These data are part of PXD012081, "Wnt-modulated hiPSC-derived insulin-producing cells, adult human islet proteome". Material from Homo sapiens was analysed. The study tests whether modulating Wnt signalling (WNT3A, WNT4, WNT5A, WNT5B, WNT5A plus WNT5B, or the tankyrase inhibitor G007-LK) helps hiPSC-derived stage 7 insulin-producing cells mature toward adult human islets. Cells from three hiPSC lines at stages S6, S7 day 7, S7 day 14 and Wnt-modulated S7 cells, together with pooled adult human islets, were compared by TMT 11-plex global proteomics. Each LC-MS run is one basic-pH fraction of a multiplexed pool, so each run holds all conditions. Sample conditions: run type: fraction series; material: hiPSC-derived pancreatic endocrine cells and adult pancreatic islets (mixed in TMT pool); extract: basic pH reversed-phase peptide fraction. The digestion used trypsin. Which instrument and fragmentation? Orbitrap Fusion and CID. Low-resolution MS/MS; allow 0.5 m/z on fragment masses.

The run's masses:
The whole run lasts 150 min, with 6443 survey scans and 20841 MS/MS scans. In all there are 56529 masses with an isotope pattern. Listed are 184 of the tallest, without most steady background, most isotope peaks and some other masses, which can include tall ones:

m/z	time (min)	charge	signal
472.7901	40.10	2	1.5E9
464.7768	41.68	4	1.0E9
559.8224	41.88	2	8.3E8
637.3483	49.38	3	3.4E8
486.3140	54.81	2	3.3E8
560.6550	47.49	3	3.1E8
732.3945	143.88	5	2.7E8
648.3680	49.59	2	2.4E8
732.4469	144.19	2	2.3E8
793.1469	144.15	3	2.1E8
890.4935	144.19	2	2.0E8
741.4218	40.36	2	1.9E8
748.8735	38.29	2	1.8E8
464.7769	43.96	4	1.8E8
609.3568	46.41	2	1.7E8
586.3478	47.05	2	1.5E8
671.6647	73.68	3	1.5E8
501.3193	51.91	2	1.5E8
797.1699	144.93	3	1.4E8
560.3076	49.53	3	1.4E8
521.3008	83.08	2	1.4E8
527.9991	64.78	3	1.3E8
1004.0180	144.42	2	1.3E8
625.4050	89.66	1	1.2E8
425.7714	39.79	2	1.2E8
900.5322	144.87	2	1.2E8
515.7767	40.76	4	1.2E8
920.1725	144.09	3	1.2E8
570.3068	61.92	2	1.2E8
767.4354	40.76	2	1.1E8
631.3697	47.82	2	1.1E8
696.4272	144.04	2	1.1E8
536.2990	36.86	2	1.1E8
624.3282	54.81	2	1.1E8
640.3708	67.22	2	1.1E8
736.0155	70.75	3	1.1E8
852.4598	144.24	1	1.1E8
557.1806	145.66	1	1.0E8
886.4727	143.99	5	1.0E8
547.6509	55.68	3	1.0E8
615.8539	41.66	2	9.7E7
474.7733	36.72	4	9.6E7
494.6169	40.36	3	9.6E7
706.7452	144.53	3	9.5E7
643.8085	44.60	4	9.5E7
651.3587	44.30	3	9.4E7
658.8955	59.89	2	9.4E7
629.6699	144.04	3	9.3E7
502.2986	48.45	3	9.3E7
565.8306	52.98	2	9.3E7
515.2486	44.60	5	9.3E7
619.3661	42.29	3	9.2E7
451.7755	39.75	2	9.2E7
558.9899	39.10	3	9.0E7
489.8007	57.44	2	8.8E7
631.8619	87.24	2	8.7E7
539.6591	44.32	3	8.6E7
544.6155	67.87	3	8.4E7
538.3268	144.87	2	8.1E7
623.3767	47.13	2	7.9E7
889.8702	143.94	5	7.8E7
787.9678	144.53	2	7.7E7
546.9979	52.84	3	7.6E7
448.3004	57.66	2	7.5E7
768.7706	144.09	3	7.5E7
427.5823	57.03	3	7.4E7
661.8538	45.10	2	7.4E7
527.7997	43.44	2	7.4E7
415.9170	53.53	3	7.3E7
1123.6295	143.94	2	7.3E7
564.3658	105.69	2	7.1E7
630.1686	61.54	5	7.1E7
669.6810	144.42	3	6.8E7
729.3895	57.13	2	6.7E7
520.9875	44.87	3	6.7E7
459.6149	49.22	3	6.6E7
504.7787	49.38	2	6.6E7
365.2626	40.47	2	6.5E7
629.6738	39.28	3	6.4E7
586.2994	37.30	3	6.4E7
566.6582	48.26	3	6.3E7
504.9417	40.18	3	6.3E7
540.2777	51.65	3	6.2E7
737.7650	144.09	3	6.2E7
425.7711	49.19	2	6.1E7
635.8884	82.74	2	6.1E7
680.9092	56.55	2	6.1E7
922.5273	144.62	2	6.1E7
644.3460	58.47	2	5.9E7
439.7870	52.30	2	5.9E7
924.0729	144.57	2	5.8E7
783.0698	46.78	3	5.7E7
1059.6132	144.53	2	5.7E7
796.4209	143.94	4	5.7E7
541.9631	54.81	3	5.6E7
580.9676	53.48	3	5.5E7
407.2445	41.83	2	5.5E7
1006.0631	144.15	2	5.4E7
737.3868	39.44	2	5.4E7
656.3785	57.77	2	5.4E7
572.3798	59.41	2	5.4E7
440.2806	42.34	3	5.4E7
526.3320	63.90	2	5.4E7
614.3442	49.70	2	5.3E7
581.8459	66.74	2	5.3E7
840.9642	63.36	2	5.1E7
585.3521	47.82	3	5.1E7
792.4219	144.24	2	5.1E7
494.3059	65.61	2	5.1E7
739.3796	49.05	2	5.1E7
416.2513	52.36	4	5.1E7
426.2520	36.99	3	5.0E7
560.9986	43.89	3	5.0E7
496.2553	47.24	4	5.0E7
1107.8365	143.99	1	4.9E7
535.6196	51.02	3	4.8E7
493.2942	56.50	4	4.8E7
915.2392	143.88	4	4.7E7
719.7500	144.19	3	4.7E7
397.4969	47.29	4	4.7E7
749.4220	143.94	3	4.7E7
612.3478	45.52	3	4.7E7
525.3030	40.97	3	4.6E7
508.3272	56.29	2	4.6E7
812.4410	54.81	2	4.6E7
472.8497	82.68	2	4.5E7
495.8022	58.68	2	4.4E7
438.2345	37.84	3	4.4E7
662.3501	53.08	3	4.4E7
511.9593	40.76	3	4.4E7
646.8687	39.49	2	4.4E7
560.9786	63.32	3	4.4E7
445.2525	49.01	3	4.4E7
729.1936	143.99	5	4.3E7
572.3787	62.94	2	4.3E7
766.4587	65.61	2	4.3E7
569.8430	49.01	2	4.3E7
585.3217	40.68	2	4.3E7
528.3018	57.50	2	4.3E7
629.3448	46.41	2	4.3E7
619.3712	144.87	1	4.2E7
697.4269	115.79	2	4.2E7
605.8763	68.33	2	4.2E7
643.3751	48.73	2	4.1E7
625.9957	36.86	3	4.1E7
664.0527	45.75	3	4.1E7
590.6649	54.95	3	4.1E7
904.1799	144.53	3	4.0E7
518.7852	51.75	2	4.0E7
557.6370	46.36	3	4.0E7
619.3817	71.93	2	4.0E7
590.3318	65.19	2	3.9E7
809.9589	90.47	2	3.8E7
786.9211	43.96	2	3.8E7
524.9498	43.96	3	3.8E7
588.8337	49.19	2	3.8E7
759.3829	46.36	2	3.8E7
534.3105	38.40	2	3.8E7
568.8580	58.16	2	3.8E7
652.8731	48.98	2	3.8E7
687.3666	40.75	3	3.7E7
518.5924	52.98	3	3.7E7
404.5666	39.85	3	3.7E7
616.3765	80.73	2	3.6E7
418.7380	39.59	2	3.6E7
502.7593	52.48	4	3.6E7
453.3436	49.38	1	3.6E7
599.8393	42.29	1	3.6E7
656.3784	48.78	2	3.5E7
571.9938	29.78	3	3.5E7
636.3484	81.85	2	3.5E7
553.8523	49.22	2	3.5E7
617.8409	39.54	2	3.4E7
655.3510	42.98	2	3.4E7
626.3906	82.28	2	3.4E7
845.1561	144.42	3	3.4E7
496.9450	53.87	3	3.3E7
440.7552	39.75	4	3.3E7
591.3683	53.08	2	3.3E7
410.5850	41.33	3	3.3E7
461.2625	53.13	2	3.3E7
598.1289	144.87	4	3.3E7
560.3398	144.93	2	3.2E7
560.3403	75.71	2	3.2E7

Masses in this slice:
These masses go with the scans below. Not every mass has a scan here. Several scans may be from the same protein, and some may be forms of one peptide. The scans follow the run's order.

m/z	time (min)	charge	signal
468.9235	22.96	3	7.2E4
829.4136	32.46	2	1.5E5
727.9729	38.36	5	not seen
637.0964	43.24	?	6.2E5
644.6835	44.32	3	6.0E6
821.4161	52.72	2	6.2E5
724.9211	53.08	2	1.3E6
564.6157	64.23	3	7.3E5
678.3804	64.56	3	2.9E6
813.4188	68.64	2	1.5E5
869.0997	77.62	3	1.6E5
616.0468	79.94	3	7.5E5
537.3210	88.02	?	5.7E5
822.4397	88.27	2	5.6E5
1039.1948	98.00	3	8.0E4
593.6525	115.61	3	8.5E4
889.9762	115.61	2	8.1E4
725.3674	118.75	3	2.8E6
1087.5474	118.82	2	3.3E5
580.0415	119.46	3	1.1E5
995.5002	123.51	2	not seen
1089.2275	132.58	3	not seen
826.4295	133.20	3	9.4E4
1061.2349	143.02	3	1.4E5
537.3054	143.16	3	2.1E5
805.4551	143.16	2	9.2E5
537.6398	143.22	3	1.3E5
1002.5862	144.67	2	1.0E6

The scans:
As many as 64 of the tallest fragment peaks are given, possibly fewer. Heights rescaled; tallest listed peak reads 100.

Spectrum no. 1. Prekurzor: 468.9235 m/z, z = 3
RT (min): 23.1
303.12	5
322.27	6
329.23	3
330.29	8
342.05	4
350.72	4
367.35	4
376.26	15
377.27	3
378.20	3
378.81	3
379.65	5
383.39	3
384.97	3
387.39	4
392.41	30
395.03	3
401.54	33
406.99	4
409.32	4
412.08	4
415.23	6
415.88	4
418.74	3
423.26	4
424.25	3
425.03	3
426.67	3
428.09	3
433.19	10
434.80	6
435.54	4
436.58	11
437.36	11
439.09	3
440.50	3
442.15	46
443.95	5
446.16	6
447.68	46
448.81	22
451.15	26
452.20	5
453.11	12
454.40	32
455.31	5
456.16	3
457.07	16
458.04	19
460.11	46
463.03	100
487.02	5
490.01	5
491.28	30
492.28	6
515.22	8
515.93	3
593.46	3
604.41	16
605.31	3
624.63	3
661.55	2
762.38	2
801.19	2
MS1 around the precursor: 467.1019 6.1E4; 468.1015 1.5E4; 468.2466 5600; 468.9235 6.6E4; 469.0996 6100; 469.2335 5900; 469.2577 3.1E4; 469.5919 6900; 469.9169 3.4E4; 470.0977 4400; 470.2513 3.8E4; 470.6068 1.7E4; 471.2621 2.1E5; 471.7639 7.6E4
Assignments: 376.26: y1+, 491.28: y2+, 604.41: y3+, 762.38: y5+, 367.35: b1+, 401.54: b5++, 458.04: b6++, 515.22: b7++, 392.41: b5-H2O++, 463.03: precursor-H2O+++, 377.27: y1+ isotope, 492.28: y2+ isotope, 605.31: y3+ isotope
Best match: [TMT6plex]-HEM[Oxidation]GTLDK[TMT6plex]
ID confidence: near certain
Protein: Serine palmitoyltransferase 3 (SPTLC3, Q9NUV7)

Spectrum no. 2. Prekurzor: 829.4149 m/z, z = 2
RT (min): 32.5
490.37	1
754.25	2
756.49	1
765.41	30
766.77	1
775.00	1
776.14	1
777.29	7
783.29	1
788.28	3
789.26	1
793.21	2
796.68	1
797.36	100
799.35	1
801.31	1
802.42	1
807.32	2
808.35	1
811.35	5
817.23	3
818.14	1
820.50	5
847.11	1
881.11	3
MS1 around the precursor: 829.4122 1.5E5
Assignments: 777.29: y5+, 820.50: precursor-H2O++
Best match: [TMT6plex]-M[Oxidation]IEM[Oxidation]DGTENK[TMT6plex]
ID confidence: very likely
Protein: Alpha-enolase (ENO1, P06733)

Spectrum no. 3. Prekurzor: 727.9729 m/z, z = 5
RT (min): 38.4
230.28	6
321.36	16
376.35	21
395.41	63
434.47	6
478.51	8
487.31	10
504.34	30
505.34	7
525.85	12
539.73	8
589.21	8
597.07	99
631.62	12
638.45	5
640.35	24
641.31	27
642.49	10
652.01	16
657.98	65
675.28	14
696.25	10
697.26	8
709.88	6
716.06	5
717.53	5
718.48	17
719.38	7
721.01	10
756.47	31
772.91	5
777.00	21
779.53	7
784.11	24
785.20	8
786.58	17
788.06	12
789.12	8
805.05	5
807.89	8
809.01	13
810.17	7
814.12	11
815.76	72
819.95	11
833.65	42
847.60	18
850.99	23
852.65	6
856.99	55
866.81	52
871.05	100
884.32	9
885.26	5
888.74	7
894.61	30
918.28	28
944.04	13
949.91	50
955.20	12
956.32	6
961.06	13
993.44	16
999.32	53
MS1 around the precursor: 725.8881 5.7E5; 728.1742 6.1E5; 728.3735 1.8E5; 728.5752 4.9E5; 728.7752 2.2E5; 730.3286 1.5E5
Assignments: 376.35: y1+, 504.34: y2+, 641.31: y3+, 321.36: y3++, 756.47: y4+, 884.32: y5+, 478.51: y6++, 807.89: y12++, 657.98: y13+++, 696.25: y14+++, 786.58: y17+++, 815.76: y18+++, 949.91: y22+++, 395.41: b3++, 597.07: b7++, 640.35: b8++, 833.65: b12++, 675.28: b13+++, 856.99: b18+++, 894.61: b19+++, 961.06: b21+++, 999.32: b22+++, 487.31: y2-NH3+, 505.34: y2+ isotope, 642.49: y3+ isotope, 885.26: y5+ isotope
Best match: [TMT6plex]-K[TMT6plex]SDGAC[Carbamidomethyl]DSPSSDK[TMT6plex]ENSSQIAQDHQK[TMT6plex]
ID confidence: near certain
Protein: Tyrosine-protein kinase BAZ1B (BAZ1B, Q9UIG0)

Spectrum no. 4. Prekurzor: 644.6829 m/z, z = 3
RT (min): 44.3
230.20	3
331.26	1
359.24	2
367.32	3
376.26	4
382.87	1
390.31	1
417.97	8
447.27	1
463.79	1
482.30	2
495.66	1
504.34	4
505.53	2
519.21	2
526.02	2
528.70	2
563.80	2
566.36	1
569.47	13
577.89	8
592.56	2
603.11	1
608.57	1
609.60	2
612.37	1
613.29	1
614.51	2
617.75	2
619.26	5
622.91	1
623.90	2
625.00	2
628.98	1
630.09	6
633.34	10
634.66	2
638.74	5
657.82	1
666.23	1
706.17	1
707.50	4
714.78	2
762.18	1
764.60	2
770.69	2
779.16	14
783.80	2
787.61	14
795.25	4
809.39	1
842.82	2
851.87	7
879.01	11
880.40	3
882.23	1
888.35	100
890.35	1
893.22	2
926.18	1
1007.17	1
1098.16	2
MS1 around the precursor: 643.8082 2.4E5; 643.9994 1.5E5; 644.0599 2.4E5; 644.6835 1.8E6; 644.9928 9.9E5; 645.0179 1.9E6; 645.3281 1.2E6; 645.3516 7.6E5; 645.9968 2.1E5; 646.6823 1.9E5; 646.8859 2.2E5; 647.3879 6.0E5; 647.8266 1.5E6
Assignments: 376.26: y1+, 367.32: y2++, 417.97: y3++, 569.47: y6++, 707.50: y8++, 787.61: y9++, 795.25: b4+, 779.16: b9++, 638.74: precursor-H2O+++
Best match: [TMT6plex]-EC[Carbamidomethyl]FESSETK[TMT6plex]K[TMT6plex]
ID confidence: near certain
Protein: Nesprin-2 (SYNE2, Q8WXH0)

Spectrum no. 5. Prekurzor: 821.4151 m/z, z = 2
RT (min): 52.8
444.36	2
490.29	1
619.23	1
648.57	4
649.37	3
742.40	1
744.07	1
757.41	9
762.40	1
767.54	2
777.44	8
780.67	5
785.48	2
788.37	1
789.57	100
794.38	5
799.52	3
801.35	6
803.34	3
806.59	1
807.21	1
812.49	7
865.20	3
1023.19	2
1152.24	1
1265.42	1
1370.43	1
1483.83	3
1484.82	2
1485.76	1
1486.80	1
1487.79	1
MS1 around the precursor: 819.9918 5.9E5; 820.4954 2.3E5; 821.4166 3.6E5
Assignments: 777.44: y5+, 865.20: b5+, 812.49: precursor-H2O++
Best match: [TMT6plex]-M[Oxidation]IEMDGTENK[TMT6plex]
ID confidence: likely
Other candidates: [TMT6plex]-MIEM[Oxidation]DGTENK[TMT6plex] - long shot
Localization is not certain.
Protein: Alpha-enolase (ENO1, P06733)

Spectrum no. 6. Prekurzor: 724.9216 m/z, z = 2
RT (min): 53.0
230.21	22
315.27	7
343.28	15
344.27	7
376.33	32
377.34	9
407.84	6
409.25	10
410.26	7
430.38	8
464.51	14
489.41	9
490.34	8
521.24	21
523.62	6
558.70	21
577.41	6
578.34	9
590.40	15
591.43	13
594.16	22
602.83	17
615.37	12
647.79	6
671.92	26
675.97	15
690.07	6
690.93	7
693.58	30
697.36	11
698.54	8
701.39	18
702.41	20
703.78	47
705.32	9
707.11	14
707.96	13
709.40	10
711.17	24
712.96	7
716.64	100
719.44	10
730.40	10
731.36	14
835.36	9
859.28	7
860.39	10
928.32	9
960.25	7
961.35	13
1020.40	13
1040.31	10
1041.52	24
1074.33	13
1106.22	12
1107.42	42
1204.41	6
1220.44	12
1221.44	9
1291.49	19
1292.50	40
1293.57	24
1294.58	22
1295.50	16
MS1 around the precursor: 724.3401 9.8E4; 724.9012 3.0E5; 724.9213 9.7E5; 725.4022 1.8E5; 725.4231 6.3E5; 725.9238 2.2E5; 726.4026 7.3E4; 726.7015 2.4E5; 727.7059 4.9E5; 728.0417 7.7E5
Assignments: 376.33: y1+, 489.41: y2+, 590.40: y3+, 719.44: y4+, 343.28: b1+, 430.38: b2+, 615.37: b4+, 730.40: b5+, 859.28: b6+, 701.39: y4-H2O+, 315.27: a1+, 702.41: y4-NH3+ or a5+, 377.34: y1+ isotope
Best match: [TMT6plex]-ISGQDETIK[TMT6plex]
ID confidence: near certain
Protein: Ubiquitin carboxyl-terminal hydrolase 9Y (USP9Y, O00507)

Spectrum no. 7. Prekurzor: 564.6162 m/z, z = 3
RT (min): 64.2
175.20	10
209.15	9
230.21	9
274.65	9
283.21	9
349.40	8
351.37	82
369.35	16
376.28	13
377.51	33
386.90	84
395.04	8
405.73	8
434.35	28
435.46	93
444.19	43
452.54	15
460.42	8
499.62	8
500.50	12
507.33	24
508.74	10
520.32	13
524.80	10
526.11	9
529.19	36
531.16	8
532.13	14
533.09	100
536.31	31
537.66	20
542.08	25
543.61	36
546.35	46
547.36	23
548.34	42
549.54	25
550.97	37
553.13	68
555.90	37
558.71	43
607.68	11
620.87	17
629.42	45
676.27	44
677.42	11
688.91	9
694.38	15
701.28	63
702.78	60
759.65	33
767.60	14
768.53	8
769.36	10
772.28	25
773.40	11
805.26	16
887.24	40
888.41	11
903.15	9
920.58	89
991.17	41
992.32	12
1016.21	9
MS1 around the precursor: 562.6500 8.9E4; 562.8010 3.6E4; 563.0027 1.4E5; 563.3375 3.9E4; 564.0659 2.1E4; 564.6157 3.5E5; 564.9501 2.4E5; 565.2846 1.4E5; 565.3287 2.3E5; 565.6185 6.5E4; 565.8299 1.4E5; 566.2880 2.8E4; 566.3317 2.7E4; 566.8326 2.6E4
Assignments: 175.20: y1+, 435.46: y3+, 701.28: y5+, 351.37: y5++, 772.28: y6+, 386.90: y6++, 887.24: y7+, 444.19: y7++, 508.74: y8++, 434.35: b2+, 548.34: b3+, 676.27: b4+, 805.26: b5+, 920.58: b6+, 629.42: b9++, 702.78: b10++, 759.65: b11++, 499.62: y8-H2O++, 531.16: b3-NH3+, 349.40: a1+, 520.32: a3+, 558.71: precursor-H2O+++, 677.42: b4+ isotope, 773.40: y6+ isotope, 888.41: y7+ isotope
Best match: [TMT6plex]-FGNQEDAHEFLR
ID confidence: near certain
Protein: Ubiquitin carboxyl-terminal hydrolase 36 (USP36, Q9P275)

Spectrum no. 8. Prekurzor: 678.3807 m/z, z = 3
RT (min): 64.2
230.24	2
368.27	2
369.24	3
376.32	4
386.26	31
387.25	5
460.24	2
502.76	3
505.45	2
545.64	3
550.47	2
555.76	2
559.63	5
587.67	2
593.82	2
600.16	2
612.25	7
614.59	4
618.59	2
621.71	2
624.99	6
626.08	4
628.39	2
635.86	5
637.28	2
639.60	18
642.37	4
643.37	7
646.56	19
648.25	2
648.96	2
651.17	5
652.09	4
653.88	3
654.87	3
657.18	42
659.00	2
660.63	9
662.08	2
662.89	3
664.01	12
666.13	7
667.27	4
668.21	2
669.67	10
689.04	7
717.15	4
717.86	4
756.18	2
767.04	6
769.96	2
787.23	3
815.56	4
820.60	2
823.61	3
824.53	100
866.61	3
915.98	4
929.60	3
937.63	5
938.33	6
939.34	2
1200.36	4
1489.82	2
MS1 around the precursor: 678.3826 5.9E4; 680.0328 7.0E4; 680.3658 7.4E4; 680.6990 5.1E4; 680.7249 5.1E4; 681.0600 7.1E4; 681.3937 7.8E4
Assignments: 386.26: y3+, 600.16: y5+, 657.18: y6+, 756.18: y7+, 502.76: b6++, 639.60: b8++, 689.04: b9++, 767.04: b11++, 824.53: b12++, 646.56: a2+
Best match: [TMT6plex]-SK[TMT6plex]VSGSLC[Carbamidomethyl]VGVDPNR
ID confidence: near certain
Protein: Carboxypeptidase A2 (CPA2, P48052)

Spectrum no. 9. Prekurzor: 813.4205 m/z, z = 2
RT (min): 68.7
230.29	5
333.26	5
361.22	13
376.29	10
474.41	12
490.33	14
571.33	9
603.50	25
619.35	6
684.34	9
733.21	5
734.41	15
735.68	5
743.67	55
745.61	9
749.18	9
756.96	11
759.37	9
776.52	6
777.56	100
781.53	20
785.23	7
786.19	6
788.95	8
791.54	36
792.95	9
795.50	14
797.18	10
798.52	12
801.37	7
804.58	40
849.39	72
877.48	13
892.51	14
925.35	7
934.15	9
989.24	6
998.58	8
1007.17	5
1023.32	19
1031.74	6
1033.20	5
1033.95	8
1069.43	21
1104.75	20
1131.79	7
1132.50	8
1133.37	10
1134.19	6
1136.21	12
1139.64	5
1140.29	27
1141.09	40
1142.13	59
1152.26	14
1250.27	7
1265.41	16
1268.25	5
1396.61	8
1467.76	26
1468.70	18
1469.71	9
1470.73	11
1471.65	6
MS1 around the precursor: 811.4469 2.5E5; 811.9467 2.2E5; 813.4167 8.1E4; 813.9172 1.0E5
Assignments: 376.29: y1+, 490.33: y2+, 619.35: y3+, 777.56: y5+, 892.51: y6+, 1023.32: y7+, 1265.41: y9+, 361.22: b1+, 474.41: b2+, 603.50: b3+, 734.41: b4+, 849.39: b5+, 759.37: y5-H2O+, 333.26: a1+, 804.58: precursor-H2O++
Best match: [TMT6plex]-MIEMDGTENK[TMT6plex]
ID confidence: near certain
Protein: Alpha-enolase (ENO1, P06733)

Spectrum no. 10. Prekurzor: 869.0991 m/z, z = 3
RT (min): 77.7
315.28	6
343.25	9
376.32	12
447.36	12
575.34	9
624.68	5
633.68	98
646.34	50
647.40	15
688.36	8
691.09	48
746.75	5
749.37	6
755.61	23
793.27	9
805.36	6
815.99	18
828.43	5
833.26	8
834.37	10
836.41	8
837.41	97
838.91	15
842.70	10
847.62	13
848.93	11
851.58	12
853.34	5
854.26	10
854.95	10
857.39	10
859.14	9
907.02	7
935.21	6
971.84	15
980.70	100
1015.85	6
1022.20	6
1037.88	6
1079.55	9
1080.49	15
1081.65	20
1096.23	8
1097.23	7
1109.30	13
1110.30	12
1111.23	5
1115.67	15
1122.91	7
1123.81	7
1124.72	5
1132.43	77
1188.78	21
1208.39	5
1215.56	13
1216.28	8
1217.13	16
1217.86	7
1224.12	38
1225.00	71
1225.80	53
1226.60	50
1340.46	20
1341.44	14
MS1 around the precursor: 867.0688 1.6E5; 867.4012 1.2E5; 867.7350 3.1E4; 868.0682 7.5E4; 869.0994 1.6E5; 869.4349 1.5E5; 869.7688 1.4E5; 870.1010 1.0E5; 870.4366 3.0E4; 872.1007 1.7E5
Assignments: 376.32: y1+, 447.36: y2+, 575.34: y3+, 688.36: y4+, 1109.30: y8+, 633.68: y9++, 691.09: y10++, 755.61: y11++, 907.02: y14++, 980.70: y15++, 1037.88: y16++, 1081.65: y17++, 1132.43: y18++, 343.25: b1+, 646.34: b4+, 793.27: b5+, 1340.46: b10+, 1015.85: b16++, 1115.67: b18++, 1122.91: y18-H2O++, 315.28: a1+, 647.40: b4+ isotope, 1110.30: y8+ isotope, 1341.44: b10+ isotope
Best match: [TMT6plex]-ITSDFSSEEDRSSSC[Carbamidomethyl]LQAK[TMT6plex]
ID confidence: near certain
Protein: Nesprin-2 (SYNE2, Q8WXH0)

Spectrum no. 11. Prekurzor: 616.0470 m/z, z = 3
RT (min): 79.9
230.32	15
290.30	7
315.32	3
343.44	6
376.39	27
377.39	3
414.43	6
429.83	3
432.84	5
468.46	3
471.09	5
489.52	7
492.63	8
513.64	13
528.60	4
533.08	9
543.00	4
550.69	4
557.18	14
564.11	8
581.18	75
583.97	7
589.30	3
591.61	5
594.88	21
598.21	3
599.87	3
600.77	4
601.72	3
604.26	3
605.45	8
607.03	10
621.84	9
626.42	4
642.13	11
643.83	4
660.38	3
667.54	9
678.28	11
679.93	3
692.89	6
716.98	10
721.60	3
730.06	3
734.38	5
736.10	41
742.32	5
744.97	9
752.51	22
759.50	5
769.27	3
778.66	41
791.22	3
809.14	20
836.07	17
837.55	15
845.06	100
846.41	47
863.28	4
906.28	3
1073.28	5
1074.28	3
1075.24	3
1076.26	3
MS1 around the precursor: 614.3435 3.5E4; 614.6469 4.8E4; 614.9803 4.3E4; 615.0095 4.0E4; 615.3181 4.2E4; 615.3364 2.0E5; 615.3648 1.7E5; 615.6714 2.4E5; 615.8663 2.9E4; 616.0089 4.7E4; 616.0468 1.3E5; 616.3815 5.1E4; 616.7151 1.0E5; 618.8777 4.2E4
Assignments: 376.39: y1+, 605.45: y3+, 734.38: y4+, 667.54: y7++, 716.98: y8++, 752.51: y9++, 343.44: b1+, 414.43: b2+, 513.64: b3+, 626.42: b4+, 492.63: b5++, 557.18: b6++, 621.84: b7++, 678.28: b8++, 736.10: b9++, 315.32: a1+, 377.39: y1+ isotope
Best match: [TMT6plex]-LAVLK[TMT6plex]EENDK[TMT6plex]
ID confidence: near certain
Protein: Tyrosine-protein kinase BAZ1B (BAZ1B, Q9UIG0)

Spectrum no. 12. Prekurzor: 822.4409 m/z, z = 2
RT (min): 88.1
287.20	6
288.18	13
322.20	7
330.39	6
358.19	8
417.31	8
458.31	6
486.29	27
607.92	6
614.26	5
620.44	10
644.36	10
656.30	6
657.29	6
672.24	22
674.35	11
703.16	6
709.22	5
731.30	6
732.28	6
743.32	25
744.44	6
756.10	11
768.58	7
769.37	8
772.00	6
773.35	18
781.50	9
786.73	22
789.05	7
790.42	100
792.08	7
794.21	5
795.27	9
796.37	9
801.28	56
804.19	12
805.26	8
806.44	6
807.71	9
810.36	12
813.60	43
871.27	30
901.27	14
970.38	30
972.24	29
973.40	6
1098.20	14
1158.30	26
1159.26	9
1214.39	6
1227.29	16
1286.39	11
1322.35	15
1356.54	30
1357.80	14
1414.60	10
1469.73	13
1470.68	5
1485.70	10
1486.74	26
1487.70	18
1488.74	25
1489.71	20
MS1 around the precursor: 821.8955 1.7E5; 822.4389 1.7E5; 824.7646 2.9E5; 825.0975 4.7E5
Assignments: 288.18: y2+, 417.31: y3+, 674.35: y5+, 773.35: y6+, 901.27: y7+, 972.24: y8+, 1158.30: y9+, 1286.39: y10+, 1357.80: y11+, 287.20: b1+, 358.19: b2+, 486.29: b3+, 672.24: b4+, 743.32: b5+, 871.27: b6+, 970.38: b7+, 1227.29: b9+, 1356.54: b10+, 1469.73: b11+, 656.30: y5-H2O+, 657.29: y5-NH3+, 458.31: a3+, 813.60: precursor-H2O++, 744.44: b5+ isotope, 973.40: y8+ isotope, 1159.26: y9+ isotope, 1470.68: b11+ isotope
Best match: [TMT6plex]-GAQWAQVQEELR
ID confidence: near certain
Protein: Four-jointed box protein 1 (FJX1, Q86VR8)

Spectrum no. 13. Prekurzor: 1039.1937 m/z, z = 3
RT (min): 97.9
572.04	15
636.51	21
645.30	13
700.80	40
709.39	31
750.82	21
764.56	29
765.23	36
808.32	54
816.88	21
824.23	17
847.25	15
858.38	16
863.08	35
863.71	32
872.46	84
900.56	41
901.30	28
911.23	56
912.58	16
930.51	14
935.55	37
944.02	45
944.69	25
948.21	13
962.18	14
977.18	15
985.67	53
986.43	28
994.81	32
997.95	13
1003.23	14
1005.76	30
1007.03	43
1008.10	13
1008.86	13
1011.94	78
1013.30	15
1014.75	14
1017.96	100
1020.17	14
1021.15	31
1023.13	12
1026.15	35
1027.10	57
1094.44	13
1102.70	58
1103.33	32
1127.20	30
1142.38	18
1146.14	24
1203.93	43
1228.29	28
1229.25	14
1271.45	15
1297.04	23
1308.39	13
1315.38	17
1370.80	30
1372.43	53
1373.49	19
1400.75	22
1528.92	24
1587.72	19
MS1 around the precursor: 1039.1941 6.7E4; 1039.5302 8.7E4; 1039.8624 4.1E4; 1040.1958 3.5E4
Assignments: 709.39: y3+, 824.23: y4+, 911.23: y5+, 1026.15: y6+, 1127.20: y7+, 1228.29: y8+, 1315.38: y9+, 1372.43: y10+, 750.82: y11++, 858.38: y13++, 900.56: b4+, 1142.38: b6+, 572.04: b6++, 1271.45: b7+, 636.51: b7++, 1400.75: b8+, 700.80: b8++, 808.32: b10++, 872.46: b11++, 901.30: b12++, 944.69: b13++, 994.81: b14++, 1102.70: b16++, 1203.93: b18++, 1297.04: b19++, 1370.80: b20++, 935.55: b13-H2O++, 1229.25: y8+ isotope, 1373.49: y10+ isotope
Best match: [TMT6plex]-K[TMT6plex]IAELEEEQSQGSTTN[Deamidated]SDWM[Oxidation]K[TMT6plex]
ID confidence: very likely
Protein: Microtubule-associated protein 1B (MAP1B, P46821)

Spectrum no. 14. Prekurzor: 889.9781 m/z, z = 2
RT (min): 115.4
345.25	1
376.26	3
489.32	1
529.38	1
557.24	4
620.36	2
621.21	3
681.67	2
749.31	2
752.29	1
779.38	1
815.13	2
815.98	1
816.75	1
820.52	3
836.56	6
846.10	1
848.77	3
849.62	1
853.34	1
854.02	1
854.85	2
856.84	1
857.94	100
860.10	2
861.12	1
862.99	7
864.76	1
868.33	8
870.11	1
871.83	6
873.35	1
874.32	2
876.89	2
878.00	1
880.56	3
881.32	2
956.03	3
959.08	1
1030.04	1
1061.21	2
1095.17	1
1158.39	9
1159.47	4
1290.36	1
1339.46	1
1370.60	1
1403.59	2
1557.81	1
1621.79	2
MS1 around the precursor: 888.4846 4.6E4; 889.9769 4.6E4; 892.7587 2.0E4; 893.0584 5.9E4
Assignments: 376.26: y1+, 620.36: y3+, 749.31: y4+, 820.52: y5+, 1158.39: y8+, 621.21: b3+, 1403.59: b10+
Best match: [TMT6plex]-DM[Oxidation]EPQLAEMIK[TMT6plex]
ID confidence: very likely
Protein: Nesprin-2 (SYNE2, Q8WXH0)

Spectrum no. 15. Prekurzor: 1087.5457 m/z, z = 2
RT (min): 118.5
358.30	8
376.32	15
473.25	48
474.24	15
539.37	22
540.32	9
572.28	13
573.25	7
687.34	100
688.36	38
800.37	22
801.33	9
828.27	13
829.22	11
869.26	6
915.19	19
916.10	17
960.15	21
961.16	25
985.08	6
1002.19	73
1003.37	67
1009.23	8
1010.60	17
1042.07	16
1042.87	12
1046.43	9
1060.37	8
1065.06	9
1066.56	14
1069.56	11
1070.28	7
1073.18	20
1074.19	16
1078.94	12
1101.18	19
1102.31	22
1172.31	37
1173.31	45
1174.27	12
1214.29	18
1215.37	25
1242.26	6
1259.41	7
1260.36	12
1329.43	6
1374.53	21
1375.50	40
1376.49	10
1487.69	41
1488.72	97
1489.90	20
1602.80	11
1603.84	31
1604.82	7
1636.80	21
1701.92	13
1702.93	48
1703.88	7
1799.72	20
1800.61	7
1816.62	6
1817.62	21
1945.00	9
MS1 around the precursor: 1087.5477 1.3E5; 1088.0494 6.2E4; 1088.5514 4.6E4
Assignments: 376.32: y1+, 539.37: y2+, 828.27: y4+, 915.19: y5+, 1002.19: y6+, 1101.18: y7+, 1214.29: y8+, 1374.53: y9+, 1487.69: y10+, 1602.80: y11+, 1701.92: y12+, 1816.62: y13+, 358.30: b1+, 473.25: b2+, 572.28: b3+, 687.34: b4+, 800.37: b5+, 960.15: b6+, 1172.31: b8+, 1259.41: b9+, 1799.72: y13-NH3+, 1242.26: b9-NH3+, 1329.43: b10-NH3+, 1488.72: b11-H2O+, 474.24: b2+ isotope, 540.32: y2+ isotope, 688.36: b4+ isotope, 801.33: b5+ isotope, 1489.90: b11-H2O+ isotope, 1800.61: y13-NH3+ isotope
Best match: [TMT6plex]-QDVDLC[Carbamidomethyl]LVSSC[Carbamidomethyl]EYK[TMT6plex]
ID confidence: near certain
Protein: Microtubule-associated protein 1B (MAP1B, P46821)

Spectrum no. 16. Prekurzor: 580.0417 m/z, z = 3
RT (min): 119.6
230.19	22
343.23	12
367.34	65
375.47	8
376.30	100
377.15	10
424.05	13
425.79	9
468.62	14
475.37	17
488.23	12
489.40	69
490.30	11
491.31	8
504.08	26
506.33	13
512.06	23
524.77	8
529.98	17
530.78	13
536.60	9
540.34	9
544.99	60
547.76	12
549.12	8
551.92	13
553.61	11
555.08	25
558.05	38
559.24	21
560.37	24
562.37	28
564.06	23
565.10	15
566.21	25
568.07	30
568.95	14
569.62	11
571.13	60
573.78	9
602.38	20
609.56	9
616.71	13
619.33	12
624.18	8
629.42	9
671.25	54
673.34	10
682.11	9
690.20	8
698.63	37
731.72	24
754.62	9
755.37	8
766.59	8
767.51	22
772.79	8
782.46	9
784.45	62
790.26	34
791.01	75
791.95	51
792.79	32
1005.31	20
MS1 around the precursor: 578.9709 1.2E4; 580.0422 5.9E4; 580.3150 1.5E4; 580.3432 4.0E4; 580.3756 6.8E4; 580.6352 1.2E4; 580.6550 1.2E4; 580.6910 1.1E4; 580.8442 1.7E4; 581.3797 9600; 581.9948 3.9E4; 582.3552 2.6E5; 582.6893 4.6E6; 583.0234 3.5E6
Assignments: 376.30: y1+, 367.34: y2++, 468.62: y4++, 524.77: y5++, 560.37: y6++, 698.63: y8++, 343.23: b1+, 506.33: b2+, 619.33: b3+, 682.11: b8++, 488.23: b2-H2O+, 377.15: y1+ isotope
Best match: [TMT6plex]-LYLALSDK[TMT6plex]K[TMT6plex]
ID confidence: near certain
Protein: Nesprin-2 (SYNE2, Q8WXH0)

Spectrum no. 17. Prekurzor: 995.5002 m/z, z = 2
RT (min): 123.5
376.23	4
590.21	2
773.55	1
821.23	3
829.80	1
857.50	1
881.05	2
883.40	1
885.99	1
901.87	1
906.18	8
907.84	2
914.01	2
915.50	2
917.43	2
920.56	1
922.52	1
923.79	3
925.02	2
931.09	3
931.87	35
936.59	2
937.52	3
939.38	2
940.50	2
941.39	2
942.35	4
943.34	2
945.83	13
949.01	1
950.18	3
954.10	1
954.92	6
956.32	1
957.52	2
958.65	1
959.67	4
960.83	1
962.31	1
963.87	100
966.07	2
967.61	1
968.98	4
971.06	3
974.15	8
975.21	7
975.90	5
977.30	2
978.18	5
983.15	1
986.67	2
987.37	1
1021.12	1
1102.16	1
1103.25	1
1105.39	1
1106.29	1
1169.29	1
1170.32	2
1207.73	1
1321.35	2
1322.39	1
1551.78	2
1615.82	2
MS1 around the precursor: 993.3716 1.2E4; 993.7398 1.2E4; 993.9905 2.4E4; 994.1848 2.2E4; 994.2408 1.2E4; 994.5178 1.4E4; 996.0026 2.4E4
Assignments: 376.23: y1+, 821.23: b5+, 986.67: precursor-H2O++
Best match: [TMT6plex]-M[Oxidation]EAEDYVM[Oxidation]AVVDK[TMT6plex]
ID confidence: very likely
Protein: Microtubule-associated protein 1B (MAP1B, P46821)

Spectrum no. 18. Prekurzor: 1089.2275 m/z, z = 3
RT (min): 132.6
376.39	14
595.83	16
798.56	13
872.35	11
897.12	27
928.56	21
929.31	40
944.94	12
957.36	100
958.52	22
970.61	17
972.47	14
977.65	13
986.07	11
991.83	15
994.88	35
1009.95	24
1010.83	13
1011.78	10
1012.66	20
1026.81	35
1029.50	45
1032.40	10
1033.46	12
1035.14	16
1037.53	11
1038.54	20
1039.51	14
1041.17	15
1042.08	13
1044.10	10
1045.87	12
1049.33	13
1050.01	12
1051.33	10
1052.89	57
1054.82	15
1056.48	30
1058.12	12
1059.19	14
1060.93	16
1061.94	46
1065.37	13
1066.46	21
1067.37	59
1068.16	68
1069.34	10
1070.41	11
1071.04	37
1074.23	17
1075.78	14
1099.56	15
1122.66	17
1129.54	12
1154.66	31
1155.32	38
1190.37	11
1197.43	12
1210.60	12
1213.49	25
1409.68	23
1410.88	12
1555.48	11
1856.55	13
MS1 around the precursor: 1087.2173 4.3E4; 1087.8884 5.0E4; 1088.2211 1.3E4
Assignments: 376.39: y1+, 957.36: y6+, 1213.49: y8+, 1409.68: y10+, 1038.54: y15++, 1190.37: b6+, 595.83: b6++, 798.56: b9++, 872.35: b10++, 1856.55: b11+, 929.31: b11++, 977.65: b12++, 1026.81: b13++, 1155.32: b15++, 1067.37: y7-H2O+, 1029.50: y15-H2O++, 958.52: y6+ isotope, 1410.88: y10+ isotope
Best match: [TMT6plex]-DMEK[TMT6plex]LDEM[Oxidation]EFNPVQQPQLNEK[TMT6plex]
ID confidence: very likely
Protein: WW domain-binding protein 11 (WBP11, Q9Y2W2)

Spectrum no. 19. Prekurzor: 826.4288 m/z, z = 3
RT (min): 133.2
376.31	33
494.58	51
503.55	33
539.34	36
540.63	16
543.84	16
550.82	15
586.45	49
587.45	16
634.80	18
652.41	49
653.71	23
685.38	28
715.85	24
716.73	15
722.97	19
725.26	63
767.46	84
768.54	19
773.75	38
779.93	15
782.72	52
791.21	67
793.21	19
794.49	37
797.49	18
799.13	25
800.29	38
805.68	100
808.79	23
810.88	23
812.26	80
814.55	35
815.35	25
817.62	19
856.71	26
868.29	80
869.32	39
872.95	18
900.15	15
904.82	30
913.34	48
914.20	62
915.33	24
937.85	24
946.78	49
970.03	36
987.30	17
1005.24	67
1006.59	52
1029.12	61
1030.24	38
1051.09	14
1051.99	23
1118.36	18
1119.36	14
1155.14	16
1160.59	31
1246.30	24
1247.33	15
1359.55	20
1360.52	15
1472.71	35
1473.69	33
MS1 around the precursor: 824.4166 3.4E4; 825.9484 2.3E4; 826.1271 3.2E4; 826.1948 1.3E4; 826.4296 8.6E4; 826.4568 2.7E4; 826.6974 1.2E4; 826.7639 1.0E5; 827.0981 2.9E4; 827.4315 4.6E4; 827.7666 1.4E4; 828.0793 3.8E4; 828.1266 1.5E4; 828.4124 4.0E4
Assignments: 376.31: y1+, 539.34: y2+, 652.41: y3+, 767.46: y4+, 868.29: y5+, 503.55: y6++, 725.26: y10++, 782.72: y11++, 946.78: y14++, 586.45: b3+, 685.38: b4+, 543.84: b8++, 1359.55: b10+, 1472.71: b11+, 805.68: b12++, 913.34: b14++, 970.03: b15++, 715.85: y10-H2O++, 587.45: b3+ isotope, 768.54: y4+ isotope, 869.32: y5+ isotope, 1360.52: b10+ isotope, 1473.69: b11+ isotope
Best match: [TMT6plex]-QLDVNDDGC[Carbamidomethyl]ILHTDLYK[TMT6plex]
ID confidence: near certain
Protein: EF-hand calcium-binding domain-containing protein 7 (EFCAB7, A8K855)

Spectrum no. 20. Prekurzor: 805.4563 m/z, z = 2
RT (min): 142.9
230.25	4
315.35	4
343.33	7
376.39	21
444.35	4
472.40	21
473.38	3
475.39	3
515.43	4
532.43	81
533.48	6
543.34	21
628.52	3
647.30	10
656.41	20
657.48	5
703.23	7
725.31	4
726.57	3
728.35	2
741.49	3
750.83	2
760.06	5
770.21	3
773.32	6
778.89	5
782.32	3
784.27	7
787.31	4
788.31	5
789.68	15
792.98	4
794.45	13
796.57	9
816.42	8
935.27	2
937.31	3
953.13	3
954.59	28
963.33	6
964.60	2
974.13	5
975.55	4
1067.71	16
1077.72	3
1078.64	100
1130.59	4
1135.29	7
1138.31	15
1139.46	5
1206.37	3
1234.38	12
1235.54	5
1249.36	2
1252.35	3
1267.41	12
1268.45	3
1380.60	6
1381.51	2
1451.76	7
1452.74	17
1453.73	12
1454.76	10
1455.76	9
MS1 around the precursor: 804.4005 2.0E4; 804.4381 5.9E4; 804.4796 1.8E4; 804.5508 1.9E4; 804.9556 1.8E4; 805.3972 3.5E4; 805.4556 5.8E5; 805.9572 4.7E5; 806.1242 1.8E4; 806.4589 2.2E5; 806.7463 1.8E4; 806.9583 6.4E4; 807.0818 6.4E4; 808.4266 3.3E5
Assignments: 376.39: y1+, 475.39: y2+, 532.43: y3+, 647.30: y4+, 794.45: y5+, 954.59: y6+, 1067.71: y7+, 1267.41: y9+, 343.33: b1+, 472.40: b2+, 543.34: b3+, 656.41: b4+, 816.42: b5+, 963.33: b6+, 1078.64: b7+, 1234.38: b9+, 315.35: a1+, 444.35: a2+, 628.52: a4+, 796.57: precursor-H2O++, 473.38: b2+ isotope, 533.48: y3+ isotope, 657.48: b4+ isotope, 1235.54: b9+ isotope, 1268.45: y9+ isotope
Best match: [TMT6plex]-LEALC[Carbamidomethyl]FDGVK[TMT6plex]
ID confidence: near certain
Protein: Eukaryotic translation initiation factor 1A, Y-chromosomal (EIF1AY, O14602)

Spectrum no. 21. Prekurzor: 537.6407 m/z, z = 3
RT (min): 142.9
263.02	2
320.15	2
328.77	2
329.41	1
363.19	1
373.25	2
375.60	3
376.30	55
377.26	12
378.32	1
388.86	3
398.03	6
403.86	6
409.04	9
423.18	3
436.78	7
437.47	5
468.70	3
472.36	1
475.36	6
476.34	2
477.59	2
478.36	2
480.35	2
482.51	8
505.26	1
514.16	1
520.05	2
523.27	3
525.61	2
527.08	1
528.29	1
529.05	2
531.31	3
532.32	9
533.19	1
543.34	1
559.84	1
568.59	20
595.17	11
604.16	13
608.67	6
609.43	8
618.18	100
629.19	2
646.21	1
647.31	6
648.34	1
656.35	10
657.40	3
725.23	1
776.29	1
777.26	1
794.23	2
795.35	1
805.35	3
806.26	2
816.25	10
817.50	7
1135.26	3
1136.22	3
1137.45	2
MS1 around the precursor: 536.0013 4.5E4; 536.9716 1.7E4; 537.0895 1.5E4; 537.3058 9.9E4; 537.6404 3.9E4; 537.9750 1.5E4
Assignments: 376.30: y1+, 475.36: y2+, 532.32: y3+, 647.31: y4+, 656.35: b4+, 816.25: b5+, 409.04: b5++, 482.51: b6++, 568.59: b8++, 618.18: b9++, 388.86: y5-H2O++, 468.70: y6-H2O++, 377.26: y1+ isotope, 476.34: y2+ isotope, 533.19: y3+ isotope, 648.34: y4+ isotope, 657.40: b4+ isotope
Best match: [TMT6plex]-LEALC[Carbamidomethyl]FDGVK[TMT6plex] picked at isotope +1
ID confidence: near certain
Protein: Eukaryotic translation initiation factor 1A, Y-chromosomal (EIF1AY, O14602)

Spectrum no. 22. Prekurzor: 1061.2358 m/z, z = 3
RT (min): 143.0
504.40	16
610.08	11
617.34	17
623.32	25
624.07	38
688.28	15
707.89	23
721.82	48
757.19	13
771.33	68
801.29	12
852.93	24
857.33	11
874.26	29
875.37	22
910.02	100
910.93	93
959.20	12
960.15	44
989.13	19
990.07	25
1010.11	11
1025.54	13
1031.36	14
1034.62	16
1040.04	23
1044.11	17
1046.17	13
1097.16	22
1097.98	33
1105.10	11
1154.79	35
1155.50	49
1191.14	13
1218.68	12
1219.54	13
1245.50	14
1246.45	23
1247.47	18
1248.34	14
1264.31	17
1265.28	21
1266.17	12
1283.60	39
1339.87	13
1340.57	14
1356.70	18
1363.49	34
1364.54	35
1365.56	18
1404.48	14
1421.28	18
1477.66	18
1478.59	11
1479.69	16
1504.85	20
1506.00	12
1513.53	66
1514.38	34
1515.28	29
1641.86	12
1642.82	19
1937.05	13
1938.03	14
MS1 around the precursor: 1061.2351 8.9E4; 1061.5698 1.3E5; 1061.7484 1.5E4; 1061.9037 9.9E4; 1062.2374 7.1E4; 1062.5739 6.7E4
Assignments: 504.40: y2+, 617.34: y3+, 1363.49: y9+, 1641.86: y11+, 1937.05: y14+, 1191.14: y16++, 688.28: b4+, 801.29: b5+, 623.32: b7++, 721.82: b9++, 771.33: b10++, 852.93: b11++, 910.02: b12++, 1040.04: b14++, 1097.16: b15++, 1154.79: b16++, 1218.68: b17++, 1283.60: b18++, 1339.87: b19++, 1364.54: y9+ isotope, 1938.03: y14+ isotope
Best match: [TMT6plex]-IESELSK[TMT6plex]PVVYDVC[Carbamidomethyl]DDQEIQK[TMT6plex]
ID confidence: near certain
Protein: Nesprin-2 (SYNE2, Q8WXH0)

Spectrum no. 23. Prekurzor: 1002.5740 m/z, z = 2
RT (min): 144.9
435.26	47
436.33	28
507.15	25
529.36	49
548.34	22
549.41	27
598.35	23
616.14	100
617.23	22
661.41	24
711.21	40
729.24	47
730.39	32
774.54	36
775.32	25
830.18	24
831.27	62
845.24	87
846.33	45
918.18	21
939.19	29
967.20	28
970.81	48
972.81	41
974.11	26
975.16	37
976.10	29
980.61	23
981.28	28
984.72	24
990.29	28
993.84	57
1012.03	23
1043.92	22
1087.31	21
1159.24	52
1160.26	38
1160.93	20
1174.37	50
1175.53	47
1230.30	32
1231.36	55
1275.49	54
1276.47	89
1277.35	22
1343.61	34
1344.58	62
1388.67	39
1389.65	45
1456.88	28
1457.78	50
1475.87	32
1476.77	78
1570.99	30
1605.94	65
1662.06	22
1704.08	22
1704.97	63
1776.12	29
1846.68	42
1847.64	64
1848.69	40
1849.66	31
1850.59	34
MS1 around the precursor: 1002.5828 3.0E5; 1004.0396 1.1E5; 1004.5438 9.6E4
Assignments: 435.26: y3+, 548.34: y4+, 661.41: y5+, 845.24: y7+, 974.11: y8+, 1087.31: y9+, 1174.37: y10+, 1275.49: y11+, 1388.67: y12+, 1475.87: y13+, 529.36: b3+, 616.14: b4+, 729.24: b5+, 830.18: b6+, 1159.24: b9+, 1230.30: b10+, 1343.61: b11+, 1456.88: b12+, 711.21: b5-H2O+, 617.23: b4+ isotope, 846.33: y7+ isotope, 1160.26: b9+ isotope, 1175.53: y10+ isotope
Best match: [TMT6plex]-AVESITSLEAIIIPYR
ID confidence: very likely
Protein: Nesprin-2 (SYNE2, Q8WXH0)

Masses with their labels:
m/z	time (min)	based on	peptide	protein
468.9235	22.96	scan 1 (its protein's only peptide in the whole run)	[TMT6plex]-HEM[Oxidation]GTLDK[TMT6plex]	SPTLC3 (rests on one peptide)
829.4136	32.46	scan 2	[TMT6plex]-M[Oxidation]IEM[Oxidation]DGTENK[TMT6plex]	ENO1
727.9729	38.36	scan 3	[TMT6plex]-K[TMT6plex]SDGAC[Carbamidomethyl]DSPSSDK[TMT6plex]ENSSQIAQDHQK[TMT6plex]	BAZ1B
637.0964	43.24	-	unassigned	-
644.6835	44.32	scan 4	[TMT6plex]-EC[Carbamidomethyl]FESSETK[TMT6plex]K[TMT6plex]	SYNE2
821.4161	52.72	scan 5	[TMT6plex]-M[Oxidation]IEMDGTENK[TMT6plex] (site uncertain)	ENO1
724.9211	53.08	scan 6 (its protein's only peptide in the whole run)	[TMT6plex]-ISGQDETIK[TMT6plex]	USP9Y (rests on one peptide)
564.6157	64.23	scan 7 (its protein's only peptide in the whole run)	[TMT6plex]-FGNQEDAHEFLR	USP36 (rests on one peptide)
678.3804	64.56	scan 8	[TMT6plex]-SK[TMT6plex]VSGSLC[Carbamidomethyl]VGVDPNR	CPA2
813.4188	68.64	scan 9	[TMT6plex]-MIEMDGTENK[TMT6plex]	ENO1
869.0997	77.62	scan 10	[TMT6plex]-ITSDFSSEEDRSSSC[Carbamidomethyl]LQAK[TMT6plex]	SYNE2
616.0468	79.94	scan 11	[TMT6plex]-LAVLK[TMT6plex]EENDK[TMT6plex]	BAZ1B
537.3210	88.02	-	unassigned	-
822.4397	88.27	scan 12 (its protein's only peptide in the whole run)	[TMT6plex]-GAQWAQVQEELR	FJX1 (rests on one peptide)
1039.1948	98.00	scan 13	[TMT6plex]-K[TMT6plex]IAELEEEQSQGSTTN[Deamidated]SDWM[Oxidation]K[TMT6plex]	MAP1B
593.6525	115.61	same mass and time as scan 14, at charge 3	[TMT6plex]-DM[Oxidation]EPQLAEMIK[TMT6plex]	SYNE2
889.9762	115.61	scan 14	[TMT6plex]-DM[Oxidation]EPQLAEMIK[TMT6plex]	SYNE2
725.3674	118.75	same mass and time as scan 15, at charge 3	[TMT6plex]-QDVDLC[Carbamidomethyl]LVSSC[Carbamidomethyl]EYK[TMT6plex]	MAP1B
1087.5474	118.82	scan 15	[TMT6plex]-QDVDLC[Carbamidomethyl]LVSSC[Carbamidomethyl]EYK[TMT6plex]	MAP1B
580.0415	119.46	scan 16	[TMT6plex]-LYLALSDK[TMT6plex]K[TMT6plex]	SYNE2
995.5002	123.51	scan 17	[TMT6plex]-M[Oxidation]EAEDYVM[Oxidation]AVVDK[TMT6plex]	MAP1B
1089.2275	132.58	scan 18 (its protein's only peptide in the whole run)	[TMT6plex]-DMEK[TMT6plex]LDEM[Oxidation]EFNPVQQPQLNEK[TMT6plex]	WBP11 (rests on one peptide)
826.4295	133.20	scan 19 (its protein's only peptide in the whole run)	[TMT6plex]-QLDVNDDGC[Carbamidomethyl]ILHTDLYK[TMT6plex]	EFCAB7 (rests on one peptide)
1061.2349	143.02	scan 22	[TMT6plex]-IESELSK[TMT6plex]PVVYDVC[Carbamidomethyl]DDQEIQK[TMT6plex]	SYNE2
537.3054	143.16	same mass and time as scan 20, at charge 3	[TMT6plex]-LEALC[Carbamidomethyl]FDGVK[TMT6plex]	EIF1AY
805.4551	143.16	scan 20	[TMT6plex]-LEALC[Carbamidomethyl]FDGVK[TMT6plex]	EIF1AY
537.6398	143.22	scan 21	[TMT6plex]-LEALC[Carbamidomethyl]FDGVK[TMT6plex] picked at isotope +1	EIF1AY
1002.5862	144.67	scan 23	[TMT6plex]-AVESITSLEAIIIPYR	SYNE2

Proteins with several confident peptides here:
- Scans 3 and 11: 2 peptides of Tyrosine-protein kinase BAZ1B (BAZ1B, Q9UIG0). These scans cover residues 151-175 and 781-790 of its 1483 residues.
- Scans 4, 10, 14, 16, 22 and 23: 6 peptides of Nesprin-2 (SYNE2, Q8WXH0). These scans cover residues 1137-1155, 1860-1869, 3268-3283, 4578-4586, 5793-5803 and 6041-6061 of its 6885 residues.
- Scans 13, 15 and 17: 3 peptides of Microtubule-associated protein 1B (MAP1B, P46821). These scans cover residues 327-347, 1039-1051 and 2078-2091 of its 2468 residues.